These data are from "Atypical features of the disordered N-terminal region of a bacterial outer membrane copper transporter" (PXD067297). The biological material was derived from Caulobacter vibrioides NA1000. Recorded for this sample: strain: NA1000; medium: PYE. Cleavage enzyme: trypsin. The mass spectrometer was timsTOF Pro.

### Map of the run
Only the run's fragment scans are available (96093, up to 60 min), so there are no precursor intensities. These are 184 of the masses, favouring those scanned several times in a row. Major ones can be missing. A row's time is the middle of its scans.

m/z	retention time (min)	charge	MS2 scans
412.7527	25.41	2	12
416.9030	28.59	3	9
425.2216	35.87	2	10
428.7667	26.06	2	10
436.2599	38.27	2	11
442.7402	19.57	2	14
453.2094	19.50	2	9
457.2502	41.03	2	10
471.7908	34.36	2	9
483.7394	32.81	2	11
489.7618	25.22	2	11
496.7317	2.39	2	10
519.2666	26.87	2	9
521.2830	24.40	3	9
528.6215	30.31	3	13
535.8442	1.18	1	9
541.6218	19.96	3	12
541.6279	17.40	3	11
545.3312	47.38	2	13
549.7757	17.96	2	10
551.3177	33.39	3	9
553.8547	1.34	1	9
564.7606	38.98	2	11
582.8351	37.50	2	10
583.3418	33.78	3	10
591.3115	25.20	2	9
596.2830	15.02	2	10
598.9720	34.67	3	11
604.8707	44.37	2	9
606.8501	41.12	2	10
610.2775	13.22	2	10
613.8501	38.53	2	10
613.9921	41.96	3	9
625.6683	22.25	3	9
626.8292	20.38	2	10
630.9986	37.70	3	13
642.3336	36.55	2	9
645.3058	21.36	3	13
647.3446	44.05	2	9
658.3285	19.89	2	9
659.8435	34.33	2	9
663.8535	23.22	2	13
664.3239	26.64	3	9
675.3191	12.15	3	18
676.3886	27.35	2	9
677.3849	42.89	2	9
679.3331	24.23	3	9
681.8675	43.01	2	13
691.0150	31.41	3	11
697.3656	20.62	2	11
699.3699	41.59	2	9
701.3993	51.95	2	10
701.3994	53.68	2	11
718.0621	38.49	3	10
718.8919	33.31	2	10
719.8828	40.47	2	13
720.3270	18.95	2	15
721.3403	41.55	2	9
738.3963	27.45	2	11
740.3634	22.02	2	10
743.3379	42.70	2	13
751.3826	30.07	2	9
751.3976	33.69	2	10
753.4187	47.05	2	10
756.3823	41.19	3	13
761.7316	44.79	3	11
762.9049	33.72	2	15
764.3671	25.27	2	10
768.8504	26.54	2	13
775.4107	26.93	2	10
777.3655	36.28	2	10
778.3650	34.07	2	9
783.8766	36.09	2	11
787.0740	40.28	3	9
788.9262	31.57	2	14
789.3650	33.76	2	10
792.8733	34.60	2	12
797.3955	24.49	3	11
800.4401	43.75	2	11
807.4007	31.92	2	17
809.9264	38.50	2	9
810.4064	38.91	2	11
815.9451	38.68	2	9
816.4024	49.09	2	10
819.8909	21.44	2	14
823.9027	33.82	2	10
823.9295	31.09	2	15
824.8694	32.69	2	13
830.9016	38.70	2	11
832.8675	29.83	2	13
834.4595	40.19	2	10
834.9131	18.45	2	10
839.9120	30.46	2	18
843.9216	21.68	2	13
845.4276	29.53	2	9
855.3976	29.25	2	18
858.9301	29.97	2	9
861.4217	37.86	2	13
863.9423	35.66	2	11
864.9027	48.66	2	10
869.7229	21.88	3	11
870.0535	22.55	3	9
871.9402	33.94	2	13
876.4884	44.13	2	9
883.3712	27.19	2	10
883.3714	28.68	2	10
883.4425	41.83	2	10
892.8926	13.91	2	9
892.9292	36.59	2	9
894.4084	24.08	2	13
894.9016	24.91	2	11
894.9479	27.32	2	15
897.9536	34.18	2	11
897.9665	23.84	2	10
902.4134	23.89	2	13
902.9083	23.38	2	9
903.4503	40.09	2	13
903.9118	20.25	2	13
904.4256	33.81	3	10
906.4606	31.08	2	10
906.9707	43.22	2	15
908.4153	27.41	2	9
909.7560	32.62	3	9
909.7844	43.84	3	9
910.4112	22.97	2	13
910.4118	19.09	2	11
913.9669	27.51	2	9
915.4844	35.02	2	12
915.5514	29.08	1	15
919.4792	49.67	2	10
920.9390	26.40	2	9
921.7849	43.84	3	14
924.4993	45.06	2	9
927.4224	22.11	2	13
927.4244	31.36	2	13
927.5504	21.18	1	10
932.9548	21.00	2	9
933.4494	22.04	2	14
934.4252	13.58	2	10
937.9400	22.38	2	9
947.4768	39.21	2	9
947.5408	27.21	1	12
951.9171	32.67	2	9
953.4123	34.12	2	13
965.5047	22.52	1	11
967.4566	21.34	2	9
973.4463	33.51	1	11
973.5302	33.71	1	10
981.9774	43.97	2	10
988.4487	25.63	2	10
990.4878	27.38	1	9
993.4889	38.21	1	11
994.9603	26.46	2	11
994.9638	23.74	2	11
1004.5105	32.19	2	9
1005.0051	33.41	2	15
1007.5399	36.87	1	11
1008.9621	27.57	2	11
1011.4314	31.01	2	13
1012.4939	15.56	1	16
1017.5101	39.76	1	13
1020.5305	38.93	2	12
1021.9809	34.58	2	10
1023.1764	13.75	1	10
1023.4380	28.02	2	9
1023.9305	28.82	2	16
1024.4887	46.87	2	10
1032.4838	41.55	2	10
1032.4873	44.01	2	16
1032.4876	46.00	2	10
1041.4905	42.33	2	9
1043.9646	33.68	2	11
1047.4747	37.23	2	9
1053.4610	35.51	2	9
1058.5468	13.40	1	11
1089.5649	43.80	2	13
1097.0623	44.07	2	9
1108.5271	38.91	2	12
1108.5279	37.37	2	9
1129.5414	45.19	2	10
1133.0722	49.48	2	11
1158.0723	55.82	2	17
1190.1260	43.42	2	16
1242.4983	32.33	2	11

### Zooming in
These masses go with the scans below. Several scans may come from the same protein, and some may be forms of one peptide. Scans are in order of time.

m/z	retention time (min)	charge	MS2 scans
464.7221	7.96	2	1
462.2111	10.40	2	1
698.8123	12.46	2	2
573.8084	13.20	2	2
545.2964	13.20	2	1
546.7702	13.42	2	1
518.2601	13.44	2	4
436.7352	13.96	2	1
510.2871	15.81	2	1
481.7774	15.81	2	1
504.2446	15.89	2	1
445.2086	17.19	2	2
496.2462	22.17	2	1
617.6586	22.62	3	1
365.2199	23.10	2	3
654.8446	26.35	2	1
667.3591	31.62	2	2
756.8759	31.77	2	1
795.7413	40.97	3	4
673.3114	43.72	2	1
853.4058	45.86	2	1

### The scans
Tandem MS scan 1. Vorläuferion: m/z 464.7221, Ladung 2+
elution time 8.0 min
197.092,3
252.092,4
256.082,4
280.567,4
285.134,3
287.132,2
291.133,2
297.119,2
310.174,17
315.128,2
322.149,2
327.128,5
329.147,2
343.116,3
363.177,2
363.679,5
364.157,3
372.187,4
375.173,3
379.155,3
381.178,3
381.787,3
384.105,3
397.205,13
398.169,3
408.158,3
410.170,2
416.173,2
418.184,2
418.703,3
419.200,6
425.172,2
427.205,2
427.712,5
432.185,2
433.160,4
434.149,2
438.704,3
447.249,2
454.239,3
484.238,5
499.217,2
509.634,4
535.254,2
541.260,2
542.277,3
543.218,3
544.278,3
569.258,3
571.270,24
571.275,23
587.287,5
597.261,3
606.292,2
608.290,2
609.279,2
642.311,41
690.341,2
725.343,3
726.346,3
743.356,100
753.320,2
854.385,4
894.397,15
Ranked matches:
#1 GQTASSSYK - secure
Protein: Elongation factor P (efp, B8H1A0)
Marked peaks:
mz,ion
287.132,b3
310.174,y2
363.177,y7-H2O++
372.187,y7++
397.205,y3
427.205,y8-H2O++
484.238,y4
571.270,y5
642.311,y6
725.343,y7-H2O
743.356,y7
854.385,y8-NH3

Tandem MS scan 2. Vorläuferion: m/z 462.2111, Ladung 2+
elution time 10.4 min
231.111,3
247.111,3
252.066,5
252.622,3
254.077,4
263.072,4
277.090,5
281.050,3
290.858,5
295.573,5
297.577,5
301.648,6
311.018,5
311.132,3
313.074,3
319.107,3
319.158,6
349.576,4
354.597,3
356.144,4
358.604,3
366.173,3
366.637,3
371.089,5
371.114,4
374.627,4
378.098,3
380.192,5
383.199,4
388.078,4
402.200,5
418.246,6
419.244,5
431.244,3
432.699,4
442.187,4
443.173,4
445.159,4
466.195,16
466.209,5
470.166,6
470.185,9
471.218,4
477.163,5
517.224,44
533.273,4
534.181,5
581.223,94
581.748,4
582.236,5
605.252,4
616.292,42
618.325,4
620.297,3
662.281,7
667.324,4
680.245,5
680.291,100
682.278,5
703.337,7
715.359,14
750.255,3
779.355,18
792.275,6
Ranked matches:
#1 GSVVDM(+15.99)DGK - secure
Protein: Elongation factor P (efp, B8H1A0)
Marked peaks:
mz,ion
319.158,y3
402.200,y4-CH4SO
466.195,y4
477.163,int. VDM(+15.99)D
517.224,y5-CH4SO
581.223,y5
605.252,b6
616.292,y6-CH4SO
662.281,y6-H2O
680.291,y6
715.359,y7-CH4SO
779.355,y7

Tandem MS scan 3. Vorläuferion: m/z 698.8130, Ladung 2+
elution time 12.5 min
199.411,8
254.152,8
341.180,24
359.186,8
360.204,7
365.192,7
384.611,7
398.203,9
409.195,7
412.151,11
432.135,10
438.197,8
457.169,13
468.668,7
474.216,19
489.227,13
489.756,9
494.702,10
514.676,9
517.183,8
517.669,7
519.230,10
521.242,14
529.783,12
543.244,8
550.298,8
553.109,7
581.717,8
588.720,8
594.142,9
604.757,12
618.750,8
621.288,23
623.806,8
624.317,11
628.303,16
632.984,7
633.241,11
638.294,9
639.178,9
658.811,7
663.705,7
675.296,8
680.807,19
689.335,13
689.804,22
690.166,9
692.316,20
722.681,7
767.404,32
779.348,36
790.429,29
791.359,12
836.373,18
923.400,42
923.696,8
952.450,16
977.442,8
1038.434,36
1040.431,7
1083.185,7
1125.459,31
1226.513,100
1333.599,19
Ranked matches:
#1 GITSDSGSATDETR - secure
Protein: TonB-dependent receptor (CCNA_00486, A0A0H3C5I6)
Marked peaks:
mz,ion
254.152,b3-H2O
341.180,b4-H2O
359.186,b4
474.216,b5
543.244,b6-H2O
604.757,y12-H2O++
621.288,y5
675.296,y6-NH3
689.804,precursor-H2O++
692.316,y6
779.348,y7
836.373,y8
923.400,y9
1038.434,y10
1125.459,y11
1226.513,y12

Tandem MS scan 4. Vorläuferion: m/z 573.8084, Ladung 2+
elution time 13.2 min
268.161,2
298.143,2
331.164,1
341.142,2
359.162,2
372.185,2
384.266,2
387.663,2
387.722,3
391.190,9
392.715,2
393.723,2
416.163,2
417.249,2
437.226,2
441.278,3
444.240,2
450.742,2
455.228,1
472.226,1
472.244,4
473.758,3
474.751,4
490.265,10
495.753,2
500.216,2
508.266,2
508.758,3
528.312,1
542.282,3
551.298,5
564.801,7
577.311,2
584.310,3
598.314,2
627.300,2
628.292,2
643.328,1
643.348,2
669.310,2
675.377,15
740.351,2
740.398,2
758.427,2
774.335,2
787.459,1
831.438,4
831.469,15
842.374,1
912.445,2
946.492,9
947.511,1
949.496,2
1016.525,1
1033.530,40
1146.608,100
Ranked matches:
#1 ISDGVK(+57.02)VSER - probable
Protein: Elongation factor P (efp, B8H1A0)
Marked peaks:
mz,ion
298.143,b3-H2O
387.722,y6++
391.190,y3
472.244,b5
473.758,y8++
490.265,y4
508.266,y9-H2O++
508.758,y9-NH3++
564.801,precursor-H2O++
675.377,y5
831.469,y7
946.492,y8
1033.530,y9
1146.608,precursor

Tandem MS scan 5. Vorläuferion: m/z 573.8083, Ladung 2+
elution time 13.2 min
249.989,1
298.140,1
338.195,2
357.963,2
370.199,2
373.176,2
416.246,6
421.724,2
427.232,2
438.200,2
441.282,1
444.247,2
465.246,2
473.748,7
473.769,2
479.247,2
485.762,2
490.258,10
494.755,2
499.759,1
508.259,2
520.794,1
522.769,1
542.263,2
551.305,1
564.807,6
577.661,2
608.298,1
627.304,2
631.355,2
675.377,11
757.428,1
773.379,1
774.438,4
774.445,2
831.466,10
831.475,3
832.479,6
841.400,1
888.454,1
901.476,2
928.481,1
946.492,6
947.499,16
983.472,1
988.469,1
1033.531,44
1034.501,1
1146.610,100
Same precursor as scan 4 and at about the same time. The peaks in common include that scan's y4, y5, y7, y8, y8++ and y9.
Ranked matches:
#1 ISDGVK(+57.02)VSER - probable
Protein: Elongation factor P (efp, B8H1A0)
Marked peaks:
mz,ion
298.140,b3-H2O
338.195,y5++
370.199,b7-NH3++
373.176,b4
416.246,y7++
441.282,int. GVK(+57.02)V
465.246,y8-NH3++
473.748,y8++
490.258,y4
508.259,y9-H2O++
564.807,precursor-H2O++
675.377,y5
757.428,y6-NH3
774.445,y6
831.466,y7
928.481,y8-H2O
946.492,y8
1033.531,y9
1146.610,precursor

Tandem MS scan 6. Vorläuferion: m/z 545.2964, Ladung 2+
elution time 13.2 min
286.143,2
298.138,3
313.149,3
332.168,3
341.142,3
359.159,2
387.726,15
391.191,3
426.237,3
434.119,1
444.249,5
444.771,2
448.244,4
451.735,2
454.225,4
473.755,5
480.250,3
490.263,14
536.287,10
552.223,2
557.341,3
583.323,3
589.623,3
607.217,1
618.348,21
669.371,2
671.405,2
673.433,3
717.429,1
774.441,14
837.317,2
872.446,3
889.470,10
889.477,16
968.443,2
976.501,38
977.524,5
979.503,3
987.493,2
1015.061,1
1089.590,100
Against scan 5, the neutral mass is about 57.02 Da lighter. Recurring here: that scan's y4. Shifted by that mass, divided by the ion's charge: that scan's y5 to 618.348, y6 to 717.429, y7 to 774.441, y7++ to 387.726, y8 to 889.477.
Ranked matches:
#1 ISDGVKVSER - secure
Protein: Elongation factor P (efp, B8H1A0)
Marked peaks:
mz,ion
298.138,b3-H2O
387.726,y7++
391.191,y3
454.225,b5-H2O
480.250,y9-NH3++
490.263,y4
536.287,precursor-H2O++
618.348,y5
717.429,y6
774.441,y7
872.446,y8-NH3
889.477,y8
976.501,y9
1089.590,precursor

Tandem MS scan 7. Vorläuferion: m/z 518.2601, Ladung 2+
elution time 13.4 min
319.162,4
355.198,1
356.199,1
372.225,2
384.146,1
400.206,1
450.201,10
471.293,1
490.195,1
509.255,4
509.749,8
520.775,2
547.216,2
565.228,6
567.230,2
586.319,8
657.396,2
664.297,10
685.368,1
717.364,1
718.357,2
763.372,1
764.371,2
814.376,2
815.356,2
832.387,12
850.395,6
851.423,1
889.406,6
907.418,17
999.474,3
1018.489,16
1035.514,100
Ranked matches:
#1 KGSVVDMDGK - secure
Protein: Elongation factor P (efp, B8H1A0)
Marked peaks:
mz,ion
319.162,y3
355.198,b4-NH3
372.225,b4
450.201,y4
471.293,b5
509.255,precursor-H2O++
509.749,precursor-NH3++
547.216,y5-H2O
565.228,y5
586.319,b6
664.297,y6
717.364,b7
763.372,y7
814.376,b8-H2O
815.356,b8-NH3
832.387,b8
850.395,y8
889.406,b9
907.418,y9
1035.514,precursor

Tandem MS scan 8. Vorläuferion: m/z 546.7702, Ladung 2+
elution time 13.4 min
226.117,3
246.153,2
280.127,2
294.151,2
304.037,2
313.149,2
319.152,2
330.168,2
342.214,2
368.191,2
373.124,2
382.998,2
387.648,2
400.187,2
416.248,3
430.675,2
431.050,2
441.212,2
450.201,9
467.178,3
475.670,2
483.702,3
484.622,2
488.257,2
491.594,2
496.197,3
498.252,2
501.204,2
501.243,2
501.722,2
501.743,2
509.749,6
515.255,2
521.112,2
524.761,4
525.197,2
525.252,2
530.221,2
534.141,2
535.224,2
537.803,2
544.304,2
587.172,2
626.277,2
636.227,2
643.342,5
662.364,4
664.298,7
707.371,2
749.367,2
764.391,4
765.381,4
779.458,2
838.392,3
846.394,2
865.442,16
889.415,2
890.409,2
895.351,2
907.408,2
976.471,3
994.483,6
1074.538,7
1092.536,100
Ranked matches:
#1 K(+57.02)GSVVDMDGK - outside chance
Protein: Elongation factor P (efp, B8H1A0), if the peptide is right
Marked peaks:
mz,ion
226.117,b2-NH3
313.149,b3-NH3
450.201,y4
643.342,b6
664.298,y6
889.415,b8
890.409,y9-NH3
907.408,y9
1092.536,precursor

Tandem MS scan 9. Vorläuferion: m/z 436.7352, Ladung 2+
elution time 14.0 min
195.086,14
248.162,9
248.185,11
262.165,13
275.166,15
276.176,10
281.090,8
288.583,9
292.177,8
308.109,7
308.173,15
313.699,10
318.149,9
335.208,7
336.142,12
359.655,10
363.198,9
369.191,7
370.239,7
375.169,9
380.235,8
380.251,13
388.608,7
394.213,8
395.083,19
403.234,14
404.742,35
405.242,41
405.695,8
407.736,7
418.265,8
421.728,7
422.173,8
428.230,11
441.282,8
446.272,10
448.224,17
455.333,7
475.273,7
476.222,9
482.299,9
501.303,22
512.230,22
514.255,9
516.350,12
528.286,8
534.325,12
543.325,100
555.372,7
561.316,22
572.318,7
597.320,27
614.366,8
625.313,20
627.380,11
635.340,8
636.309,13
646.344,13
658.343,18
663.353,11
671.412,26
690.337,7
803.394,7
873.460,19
Ranked matches:
#1 HGIM(+15.99)GLTK - probable
Protein: D-xylose 1-dehydrogenase (CCNA_03495, A0A0H3CDF4)
Marked peaks:
mz,ion
195.086,b2
248.162,y2
308.173,b3
418.265,y4
428.230,precursor-NH3++
501.303,y5-CH4SO
512.230,b5
561.316,b6-CH4SO
597.320,a6
625.313,b6
671.412,y7-CH4SO

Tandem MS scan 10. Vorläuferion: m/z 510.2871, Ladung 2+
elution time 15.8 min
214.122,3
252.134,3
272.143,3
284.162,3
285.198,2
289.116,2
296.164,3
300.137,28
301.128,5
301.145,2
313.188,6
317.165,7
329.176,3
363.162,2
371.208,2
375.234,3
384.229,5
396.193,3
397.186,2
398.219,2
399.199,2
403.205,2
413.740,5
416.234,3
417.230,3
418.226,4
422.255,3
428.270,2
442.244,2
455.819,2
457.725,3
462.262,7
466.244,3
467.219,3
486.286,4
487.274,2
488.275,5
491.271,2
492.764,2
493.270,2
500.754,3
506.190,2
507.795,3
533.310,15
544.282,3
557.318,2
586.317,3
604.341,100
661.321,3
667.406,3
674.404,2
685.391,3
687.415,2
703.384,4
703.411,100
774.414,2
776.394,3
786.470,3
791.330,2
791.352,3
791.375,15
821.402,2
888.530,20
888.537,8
Ranked matches:
#1 MK(+57.02)VAASSLR - favoured
Protein: Elongation factor P (efp, B8H1A0), if the peptide is right
Marked peaks:
mz,ion
300.137,b2-NH3
317.165,b2
375.234,y3
398.219,b3-H2O
399.199,b3-NH3
416.234,b3
462.262,y4
487.274,b4
533.310,y5
604.341,y6
685.391,y7-H2O
703.411,y7
888.530,y8

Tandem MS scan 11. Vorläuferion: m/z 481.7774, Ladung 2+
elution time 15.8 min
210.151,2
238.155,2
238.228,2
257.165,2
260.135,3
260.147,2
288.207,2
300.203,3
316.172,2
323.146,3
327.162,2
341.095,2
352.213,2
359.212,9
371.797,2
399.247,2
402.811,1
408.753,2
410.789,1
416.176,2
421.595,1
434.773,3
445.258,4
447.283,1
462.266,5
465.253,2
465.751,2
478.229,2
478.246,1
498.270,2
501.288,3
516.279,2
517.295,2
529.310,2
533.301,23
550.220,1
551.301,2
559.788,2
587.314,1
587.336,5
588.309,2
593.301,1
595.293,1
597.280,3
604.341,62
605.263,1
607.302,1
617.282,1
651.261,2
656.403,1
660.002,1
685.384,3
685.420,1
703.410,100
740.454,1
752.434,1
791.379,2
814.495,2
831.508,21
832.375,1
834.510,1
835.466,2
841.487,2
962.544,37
Ranked matches:
#1 MKVAASSLR - secure
Protein: Elongation factor P (efp, B8H1A0)
Marked peaks:
mz,ion
260.147,b2
288.207,y2
352.213,y7++
359.212,b3
462.266,y4
501.288,b5
516.279,y5-NH3
533.301,y5
587.314,y6-NH3
588.309,b6
604.341,y6
703.410,y7
831.508,y8
962.544,precursor

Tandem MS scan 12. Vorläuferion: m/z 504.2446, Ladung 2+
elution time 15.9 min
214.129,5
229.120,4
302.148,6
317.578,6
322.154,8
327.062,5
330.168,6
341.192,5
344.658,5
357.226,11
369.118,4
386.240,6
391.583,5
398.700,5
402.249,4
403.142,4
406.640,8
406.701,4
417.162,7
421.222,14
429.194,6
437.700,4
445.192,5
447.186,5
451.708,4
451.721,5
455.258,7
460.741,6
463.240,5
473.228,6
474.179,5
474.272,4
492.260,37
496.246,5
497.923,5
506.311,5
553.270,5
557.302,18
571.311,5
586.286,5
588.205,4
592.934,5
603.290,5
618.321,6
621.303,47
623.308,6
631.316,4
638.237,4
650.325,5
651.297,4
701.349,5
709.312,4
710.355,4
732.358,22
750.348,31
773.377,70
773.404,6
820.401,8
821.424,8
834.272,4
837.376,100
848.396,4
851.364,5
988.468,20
Ranked matches:
#1 GISEEAVM(+15.99)R - secure
Protein: D-xylose 1-dehydrogenase (CCNA_03495, A0A0H3CDF4)
Marked peaks:
mz,ion
302.148,y5-H2O++
322.154,y2
330.168,int. ISE
357.226,y3-CH4SO
417.162,int. SEEA
421.222,y3
429.194,int. EEAV
492.260,y4
557.302,y5-CH4SO
603.290,y5-H2O
621.303,y5
750.348,y6
773.377,y7-CH4SO
837.376,y7

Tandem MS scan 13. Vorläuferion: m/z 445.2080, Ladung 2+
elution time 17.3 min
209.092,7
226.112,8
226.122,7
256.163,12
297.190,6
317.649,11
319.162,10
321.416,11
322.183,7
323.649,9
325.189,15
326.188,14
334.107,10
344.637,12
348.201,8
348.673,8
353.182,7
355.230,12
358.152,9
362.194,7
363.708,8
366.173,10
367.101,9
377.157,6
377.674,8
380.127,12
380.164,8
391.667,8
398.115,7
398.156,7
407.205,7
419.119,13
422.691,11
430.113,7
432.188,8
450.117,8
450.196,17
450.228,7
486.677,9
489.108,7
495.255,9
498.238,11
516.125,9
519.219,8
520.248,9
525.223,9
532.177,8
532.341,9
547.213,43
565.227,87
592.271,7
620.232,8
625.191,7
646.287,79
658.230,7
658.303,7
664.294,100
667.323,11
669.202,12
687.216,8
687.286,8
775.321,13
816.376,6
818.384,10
Compared with scan 7, the neutral mass is about 146.10 Da lighter. The peaks in common include that scan's y3, y4, y5 and y6. Moved by the same mass: scan 7's b4 to 226.122 (b3 here), b5 to 325.189 (b4 here).
Ranked matches:
#1 GS(-18.01)VVDMDGK - uncertain
#2 GSVVD(-18.01)MDGK - outside chance
Protein: Elongation factor P (efp, B8H1A0)
Marked peaks (best match):
mz,ion
226.122,b3
297.190,a4
319.162,y3
323.649,y6-H2O++
325.189,b4
432.188,y4-H2O
450.196,y4
547.213,y5-H2O
565.227,y5
646.287,y6-H2O
664.294,y6

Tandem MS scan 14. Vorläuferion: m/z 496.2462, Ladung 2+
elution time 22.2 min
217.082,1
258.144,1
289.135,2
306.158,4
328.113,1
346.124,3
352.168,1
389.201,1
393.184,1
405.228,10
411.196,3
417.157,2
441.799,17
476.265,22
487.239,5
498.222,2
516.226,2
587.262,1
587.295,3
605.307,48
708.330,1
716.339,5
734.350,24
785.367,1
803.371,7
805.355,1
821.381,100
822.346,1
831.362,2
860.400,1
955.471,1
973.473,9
Against scan 12, this peptide measures about 16.00 Da lighter. Moved by the same mass: that scan's y2 to 306.158, y3 to 405.228, y4 to 476.265, y5 to 605.307, y6 to 734.350.
Ranked matches:
#1 GISEEAVMR - secure
Protein: D-xylose 1-dehydrogenase (CCNA_03495, A0A0H3CDF4)
Marked peaks:
mz,ion
217.082,int. SE
258.144,b3
289.135,y2-NH3
306.158,y2
328.113,int. SEE-H2O
346.124,int. SEE
405.228,y3
411.196,y7++
417.157,int. SEEA
476.265,y4
487.239,precursor-H2O++
498.222,b5-H2O
516.226,b5
587.262,b6
587.295,y5-H2O
605.307,y5
716.339,y6-H2O
734.350,y6
803.371,y7-H2O
821.381,y7

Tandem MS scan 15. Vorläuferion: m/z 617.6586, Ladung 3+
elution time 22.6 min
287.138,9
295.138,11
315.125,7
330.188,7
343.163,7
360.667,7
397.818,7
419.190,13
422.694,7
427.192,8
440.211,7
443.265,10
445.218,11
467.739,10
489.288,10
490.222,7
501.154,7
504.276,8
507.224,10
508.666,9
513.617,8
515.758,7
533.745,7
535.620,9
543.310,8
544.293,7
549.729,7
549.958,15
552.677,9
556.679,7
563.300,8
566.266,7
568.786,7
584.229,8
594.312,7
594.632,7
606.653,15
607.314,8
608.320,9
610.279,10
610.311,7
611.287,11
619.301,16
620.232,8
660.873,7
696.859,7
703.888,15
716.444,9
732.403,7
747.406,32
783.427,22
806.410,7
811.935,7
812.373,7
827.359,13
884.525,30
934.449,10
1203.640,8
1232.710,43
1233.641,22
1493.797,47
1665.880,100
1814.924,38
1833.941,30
Ranked matches:
#1 GQTASSSYK(+57.02)PAVLSNGVK - uncertain
Protein: Elongation factor P (efp, B8H1A0), if the peptide is right
Marked peaks:
mz,ion
287.138,b3
427.192,b5-H2O
504.276,y5
703.888,y13++
716.444,y7
747.406,y14++
884.525,y9
1232.710,y11
1493.797,y14
1665.880,y16

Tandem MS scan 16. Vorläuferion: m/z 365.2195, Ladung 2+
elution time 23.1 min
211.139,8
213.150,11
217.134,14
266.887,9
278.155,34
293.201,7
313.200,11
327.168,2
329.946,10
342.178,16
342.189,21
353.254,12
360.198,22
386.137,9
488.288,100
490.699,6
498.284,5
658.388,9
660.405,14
Ranked matches:
#1 AAVPIMK - probable
Protein: D-xylose 1-dehydrogenase (CCNA_03495, A0A0H3CDF4)
Marked peaks:
mz,ion
278.155,y2
488.288,y4
658.388,y6

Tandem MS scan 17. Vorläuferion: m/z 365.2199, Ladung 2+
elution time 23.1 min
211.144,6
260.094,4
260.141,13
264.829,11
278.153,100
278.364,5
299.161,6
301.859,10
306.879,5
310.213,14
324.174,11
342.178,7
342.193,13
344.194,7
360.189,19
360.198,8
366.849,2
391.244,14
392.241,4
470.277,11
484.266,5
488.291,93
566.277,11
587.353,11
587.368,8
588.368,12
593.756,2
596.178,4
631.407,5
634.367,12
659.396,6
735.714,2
Ranked matches:
#1 AAVPIMK - secure
Protein: D-xylose 1-dehydrogenase (CCNA_03495, A0A0H3CDF4)
Marked peaks:
mz,ion
211.144,int. PI
260.141,y2-H2O
278.153,y2
310.213,int. VPI
391.244,y3
470.277,y4-H2O
488.291,y4
587.353,y5

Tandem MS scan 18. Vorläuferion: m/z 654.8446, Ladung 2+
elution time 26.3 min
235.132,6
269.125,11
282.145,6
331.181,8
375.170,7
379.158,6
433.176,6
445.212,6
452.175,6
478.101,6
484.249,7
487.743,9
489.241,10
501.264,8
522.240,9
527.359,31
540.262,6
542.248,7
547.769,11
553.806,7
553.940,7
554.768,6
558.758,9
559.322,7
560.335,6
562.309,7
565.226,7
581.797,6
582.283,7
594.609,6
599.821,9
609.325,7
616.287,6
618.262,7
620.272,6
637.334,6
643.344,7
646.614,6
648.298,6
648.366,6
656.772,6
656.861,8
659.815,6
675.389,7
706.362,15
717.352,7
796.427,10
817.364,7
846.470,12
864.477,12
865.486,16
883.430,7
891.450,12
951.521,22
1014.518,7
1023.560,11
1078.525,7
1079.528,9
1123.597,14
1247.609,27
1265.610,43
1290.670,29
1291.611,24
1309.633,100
Against scan 1, this peptide measures about 380.25 Da heavier. Moved by the same mass, divided by the ion's charge: that scan's y5 to 951.521 (y9 here), y7 to 1123.597 (y11 here), y7++ to 562.309 (y11++ here).
Ranked matches:
#1 GQTASSSYKPAVL - favoured
Protein: Elongation factor P (efp, B8H1A0), if the peptide is right
Marked peaks:
mz,ion
269.125,b3-H2O
445.212,b5
527.359,y5
562.309,y11++
846.470,y8-H2O
951.521,y9
1078.525,b11
1079.528,b11 isotope
1123.597,y11

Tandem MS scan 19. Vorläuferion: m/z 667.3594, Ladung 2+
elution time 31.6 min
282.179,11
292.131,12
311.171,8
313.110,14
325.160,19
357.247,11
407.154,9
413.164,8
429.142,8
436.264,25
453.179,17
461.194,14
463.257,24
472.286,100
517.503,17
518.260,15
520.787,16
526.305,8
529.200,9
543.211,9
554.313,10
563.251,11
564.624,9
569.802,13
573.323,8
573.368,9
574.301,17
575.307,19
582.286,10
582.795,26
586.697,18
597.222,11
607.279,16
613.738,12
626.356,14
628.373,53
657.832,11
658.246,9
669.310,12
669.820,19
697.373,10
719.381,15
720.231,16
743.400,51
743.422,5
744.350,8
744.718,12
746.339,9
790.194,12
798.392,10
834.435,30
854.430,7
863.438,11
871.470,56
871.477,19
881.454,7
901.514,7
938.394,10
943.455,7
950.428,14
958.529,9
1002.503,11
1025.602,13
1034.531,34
Ranked matches:
#1 VSIYQDGVPISR - secure
Protein: TonB-dependent receptor (CCNA_00486, A0A0H3C5I6)
Marked peaks:
mz,ion
282.179,b3-H2O
407.154,int. YQD
463.257,b4
472.286,y4
574.301,y10++
628.373,y6
743.400,y7
746.339,b7-NH3
854.430,y8-NH3
871.470,y8
1034.531,y9

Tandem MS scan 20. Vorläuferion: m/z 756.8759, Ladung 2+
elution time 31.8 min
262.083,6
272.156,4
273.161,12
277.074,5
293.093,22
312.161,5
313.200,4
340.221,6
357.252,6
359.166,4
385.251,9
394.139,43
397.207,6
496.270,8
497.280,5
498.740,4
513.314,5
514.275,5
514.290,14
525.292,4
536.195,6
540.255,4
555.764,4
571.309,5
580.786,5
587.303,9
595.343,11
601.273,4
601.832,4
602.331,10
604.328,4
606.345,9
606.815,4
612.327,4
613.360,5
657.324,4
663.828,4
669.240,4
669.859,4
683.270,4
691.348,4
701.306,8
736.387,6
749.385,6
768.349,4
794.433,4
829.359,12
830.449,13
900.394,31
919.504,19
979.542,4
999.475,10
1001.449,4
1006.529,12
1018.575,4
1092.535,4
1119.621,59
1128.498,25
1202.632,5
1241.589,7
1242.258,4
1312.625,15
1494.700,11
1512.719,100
Ranked matches:
#1 TVALEVAQHGITC(+57.02)N - secure
Protein: D-xylose 1-dehydrogenase (CCNA_03495, A0A0H3CDF4)
Marked peaks:
mz,ion
272.156,b3
293.093,y2
357.252,a4
385.251,b4
394.139,y3
496.270,b5-H2O
514.290,b5
555.764,y10-H2O++
595.343,b6-H2O
601.832,b12-H2O++
602.331,b12-NH3++
613.360,b6
701.306,y6
794.433,b8-H2O
829.359,y7
900.394,y8
999.475,y9
1006.529,b10
1119.621,b11
1128.498,y10
1202.632,b12-H2O
1241.589,y11
1312.625,y12

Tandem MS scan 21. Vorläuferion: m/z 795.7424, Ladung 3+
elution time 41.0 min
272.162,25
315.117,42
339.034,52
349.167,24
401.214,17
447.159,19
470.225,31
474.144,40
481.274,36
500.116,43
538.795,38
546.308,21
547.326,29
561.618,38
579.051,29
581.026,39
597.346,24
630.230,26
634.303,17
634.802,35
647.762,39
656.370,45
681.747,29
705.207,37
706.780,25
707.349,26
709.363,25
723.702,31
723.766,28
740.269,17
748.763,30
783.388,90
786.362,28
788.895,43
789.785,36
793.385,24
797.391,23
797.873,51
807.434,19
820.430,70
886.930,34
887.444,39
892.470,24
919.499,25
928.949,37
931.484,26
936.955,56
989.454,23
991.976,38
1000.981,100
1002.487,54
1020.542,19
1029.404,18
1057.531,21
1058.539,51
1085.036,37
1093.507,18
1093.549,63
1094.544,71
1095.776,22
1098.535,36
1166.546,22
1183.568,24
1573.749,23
Ranked matches:
#1 TVALEVAQHGITC(+57.02)NAIC(+57.02)PGFVK - probable
Protein: D-xylose 1-dehydrogenase (CCNA_03495, A0A0H3CDF4)
Marked peaks:
mz,ion
272.162,b3
401.214,int. PGFV
547.326,y5
707.349,y6
783.388,b15++
820.430,y7
886.930,y16++
931.484,b9-H2O
991.976,y18-H2O++
1000.981,y18++
1057.531,y19++
1573.749,y14

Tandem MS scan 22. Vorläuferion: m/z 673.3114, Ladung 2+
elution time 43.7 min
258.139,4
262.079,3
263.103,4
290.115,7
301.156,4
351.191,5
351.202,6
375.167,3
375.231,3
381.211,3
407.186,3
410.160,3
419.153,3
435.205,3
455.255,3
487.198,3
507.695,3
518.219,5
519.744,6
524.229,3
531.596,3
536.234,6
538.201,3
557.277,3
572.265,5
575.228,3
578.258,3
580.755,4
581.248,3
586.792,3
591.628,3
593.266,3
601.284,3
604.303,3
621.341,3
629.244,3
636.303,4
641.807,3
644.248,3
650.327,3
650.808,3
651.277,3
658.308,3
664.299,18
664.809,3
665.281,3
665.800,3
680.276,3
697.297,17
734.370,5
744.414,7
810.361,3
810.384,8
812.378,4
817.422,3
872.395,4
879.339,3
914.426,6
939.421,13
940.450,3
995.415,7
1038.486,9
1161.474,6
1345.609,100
Ranked matches:
#1 GSYVELFDMER - secure
Protein: TonB-dependent receptor (CCNA_00486, A0A0H3C5I6)
Marked peaks:
mz,ion
290.115,b3-H2O
407.186,b4
435.205,y3
518.219,b5-H2O
519.744,y8++
536.234,b5
601.284,y9++
664.299,precursor-H2O++
680.276,y5-NH3
697.297,y5
810.384,y6
939.421,y7
1038.486,y8
1345.609,precursor

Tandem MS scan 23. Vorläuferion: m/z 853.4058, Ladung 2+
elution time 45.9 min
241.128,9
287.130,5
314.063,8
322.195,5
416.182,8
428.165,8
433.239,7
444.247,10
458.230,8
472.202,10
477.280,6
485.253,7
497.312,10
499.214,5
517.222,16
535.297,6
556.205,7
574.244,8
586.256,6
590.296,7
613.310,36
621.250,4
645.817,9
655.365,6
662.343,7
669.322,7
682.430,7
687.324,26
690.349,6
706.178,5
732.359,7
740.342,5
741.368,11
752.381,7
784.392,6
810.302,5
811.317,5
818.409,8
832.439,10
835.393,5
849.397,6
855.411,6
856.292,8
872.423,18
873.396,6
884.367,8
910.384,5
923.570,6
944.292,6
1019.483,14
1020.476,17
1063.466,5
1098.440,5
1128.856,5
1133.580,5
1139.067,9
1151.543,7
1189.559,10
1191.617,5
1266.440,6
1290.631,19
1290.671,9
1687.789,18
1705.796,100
Ranked matches:
#1 SGAAETGLFMQQYFR - secure
Protein: Polysaccharide secretin protein hfsD (hfsD, A0A0H3C9A5)
Marked peaks:
mz,ion
287.130,b4
416.182,b5
485.253,y3
499.214,b6-H2O
517.222,b6
574.244,b7
613.310,y4
645.817,y10++
669.322,b8-H2O
687.324,b8
741.368,y5
872.423,y6
1019.483,y7
1189.559,y9
1290.631,y10
1705.796,precursor

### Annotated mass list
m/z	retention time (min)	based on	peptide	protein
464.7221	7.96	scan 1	GQTASSSYK	efp
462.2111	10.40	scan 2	GSVVDM(+15.99)DGK	efp
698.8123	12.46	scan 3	GITSDSGSATDETR	TonB-dependent receptor (A0A0H3C5I6)
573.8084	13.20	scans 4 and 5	ISDGVK(+57.02)VSER	efp
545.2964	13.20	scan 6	ISDGVKVSER	efp
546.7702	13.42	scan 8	K(+57.02)GSVVDMDGK (only a guess)	efp, if the peptide is right
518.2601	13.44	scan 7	KGSVVDMDGK	efp
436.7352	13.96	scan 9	HGIM(+15.99)GLTK	D-xylose 1-dehydrogenase (A0A0H3CDF4)
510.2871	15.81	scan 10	MK(+57.02)VAASSLR (uncertain)	efp, if the peptide is right
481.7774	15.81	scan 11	MKVAASSLR	efp
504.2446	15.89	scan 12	GISEEAVM(+15.99)R	D-xylose 1-dehydrogenase (A0A0H3CDF4)
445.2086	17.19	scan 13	GS(-18.01)VVDMDGK (site uncertain)	efp
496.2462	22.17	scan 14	GISEEAVMR	D-xylose 1-dehydrogenase (A0A0H3CDF4)
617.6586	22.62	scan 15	GQTASSSYK(+57.02)PAVLSNGVK (only a guess)	efp, if the peptide is right
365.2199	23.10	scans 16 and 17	AAVPIMK	D-xylose 1-dehydrogenase (A0A0H3CDF4)
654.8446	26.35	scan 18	GQTASSSYKPAVL (uncertain)	efp, if the peptide is right
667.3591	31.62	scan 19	VSIYQDGVPISR	TonB-dependent receptor (A0A0H3C5I6)
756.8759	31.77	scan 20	TVALEVAQHGITC(+57.02)N	D-xylose 1-dehydrogenase (A0A0H3CDF4)
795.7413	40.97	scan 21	TVALEVAQHGITC(+57.02)NAIC(+57.02)PGFVK	D-xylose 1-dehydrogenase (A0A0H3CDF4)
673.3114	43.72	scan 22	GSYVELFDMER	TonB-dependent receptor (A0A0H3C5I6)
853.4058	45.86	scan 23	SGAAETGLFMQQYFR	hfsD

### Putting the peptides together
- Scans 1, 2, 4, 5, 6, 7, 11 and 13: 5 peptides of Elongation factor P (efp, B8H1A0). These scans cover residues 1-19, 45-54 and 143-151 of its 188 residues. Scans 8, 10, 15 and 18 may belong here too.
- Scans 3, 19 and 22: 3 peptides of TonB-dependent receptor (CCNA_00486, A0A0H3C5I6). These scans cover residues 104-129 and 132-142 of its 829 residues.
- Scans 9, 12, 14, 16, 17, 20 and 21: 5 peptides of D-xylose 1-dehydrogenase (CCNA_03495, A0A0H3CDF4). These scans cover residues 129-135, 165-194 and 210-218 of its 265 residues.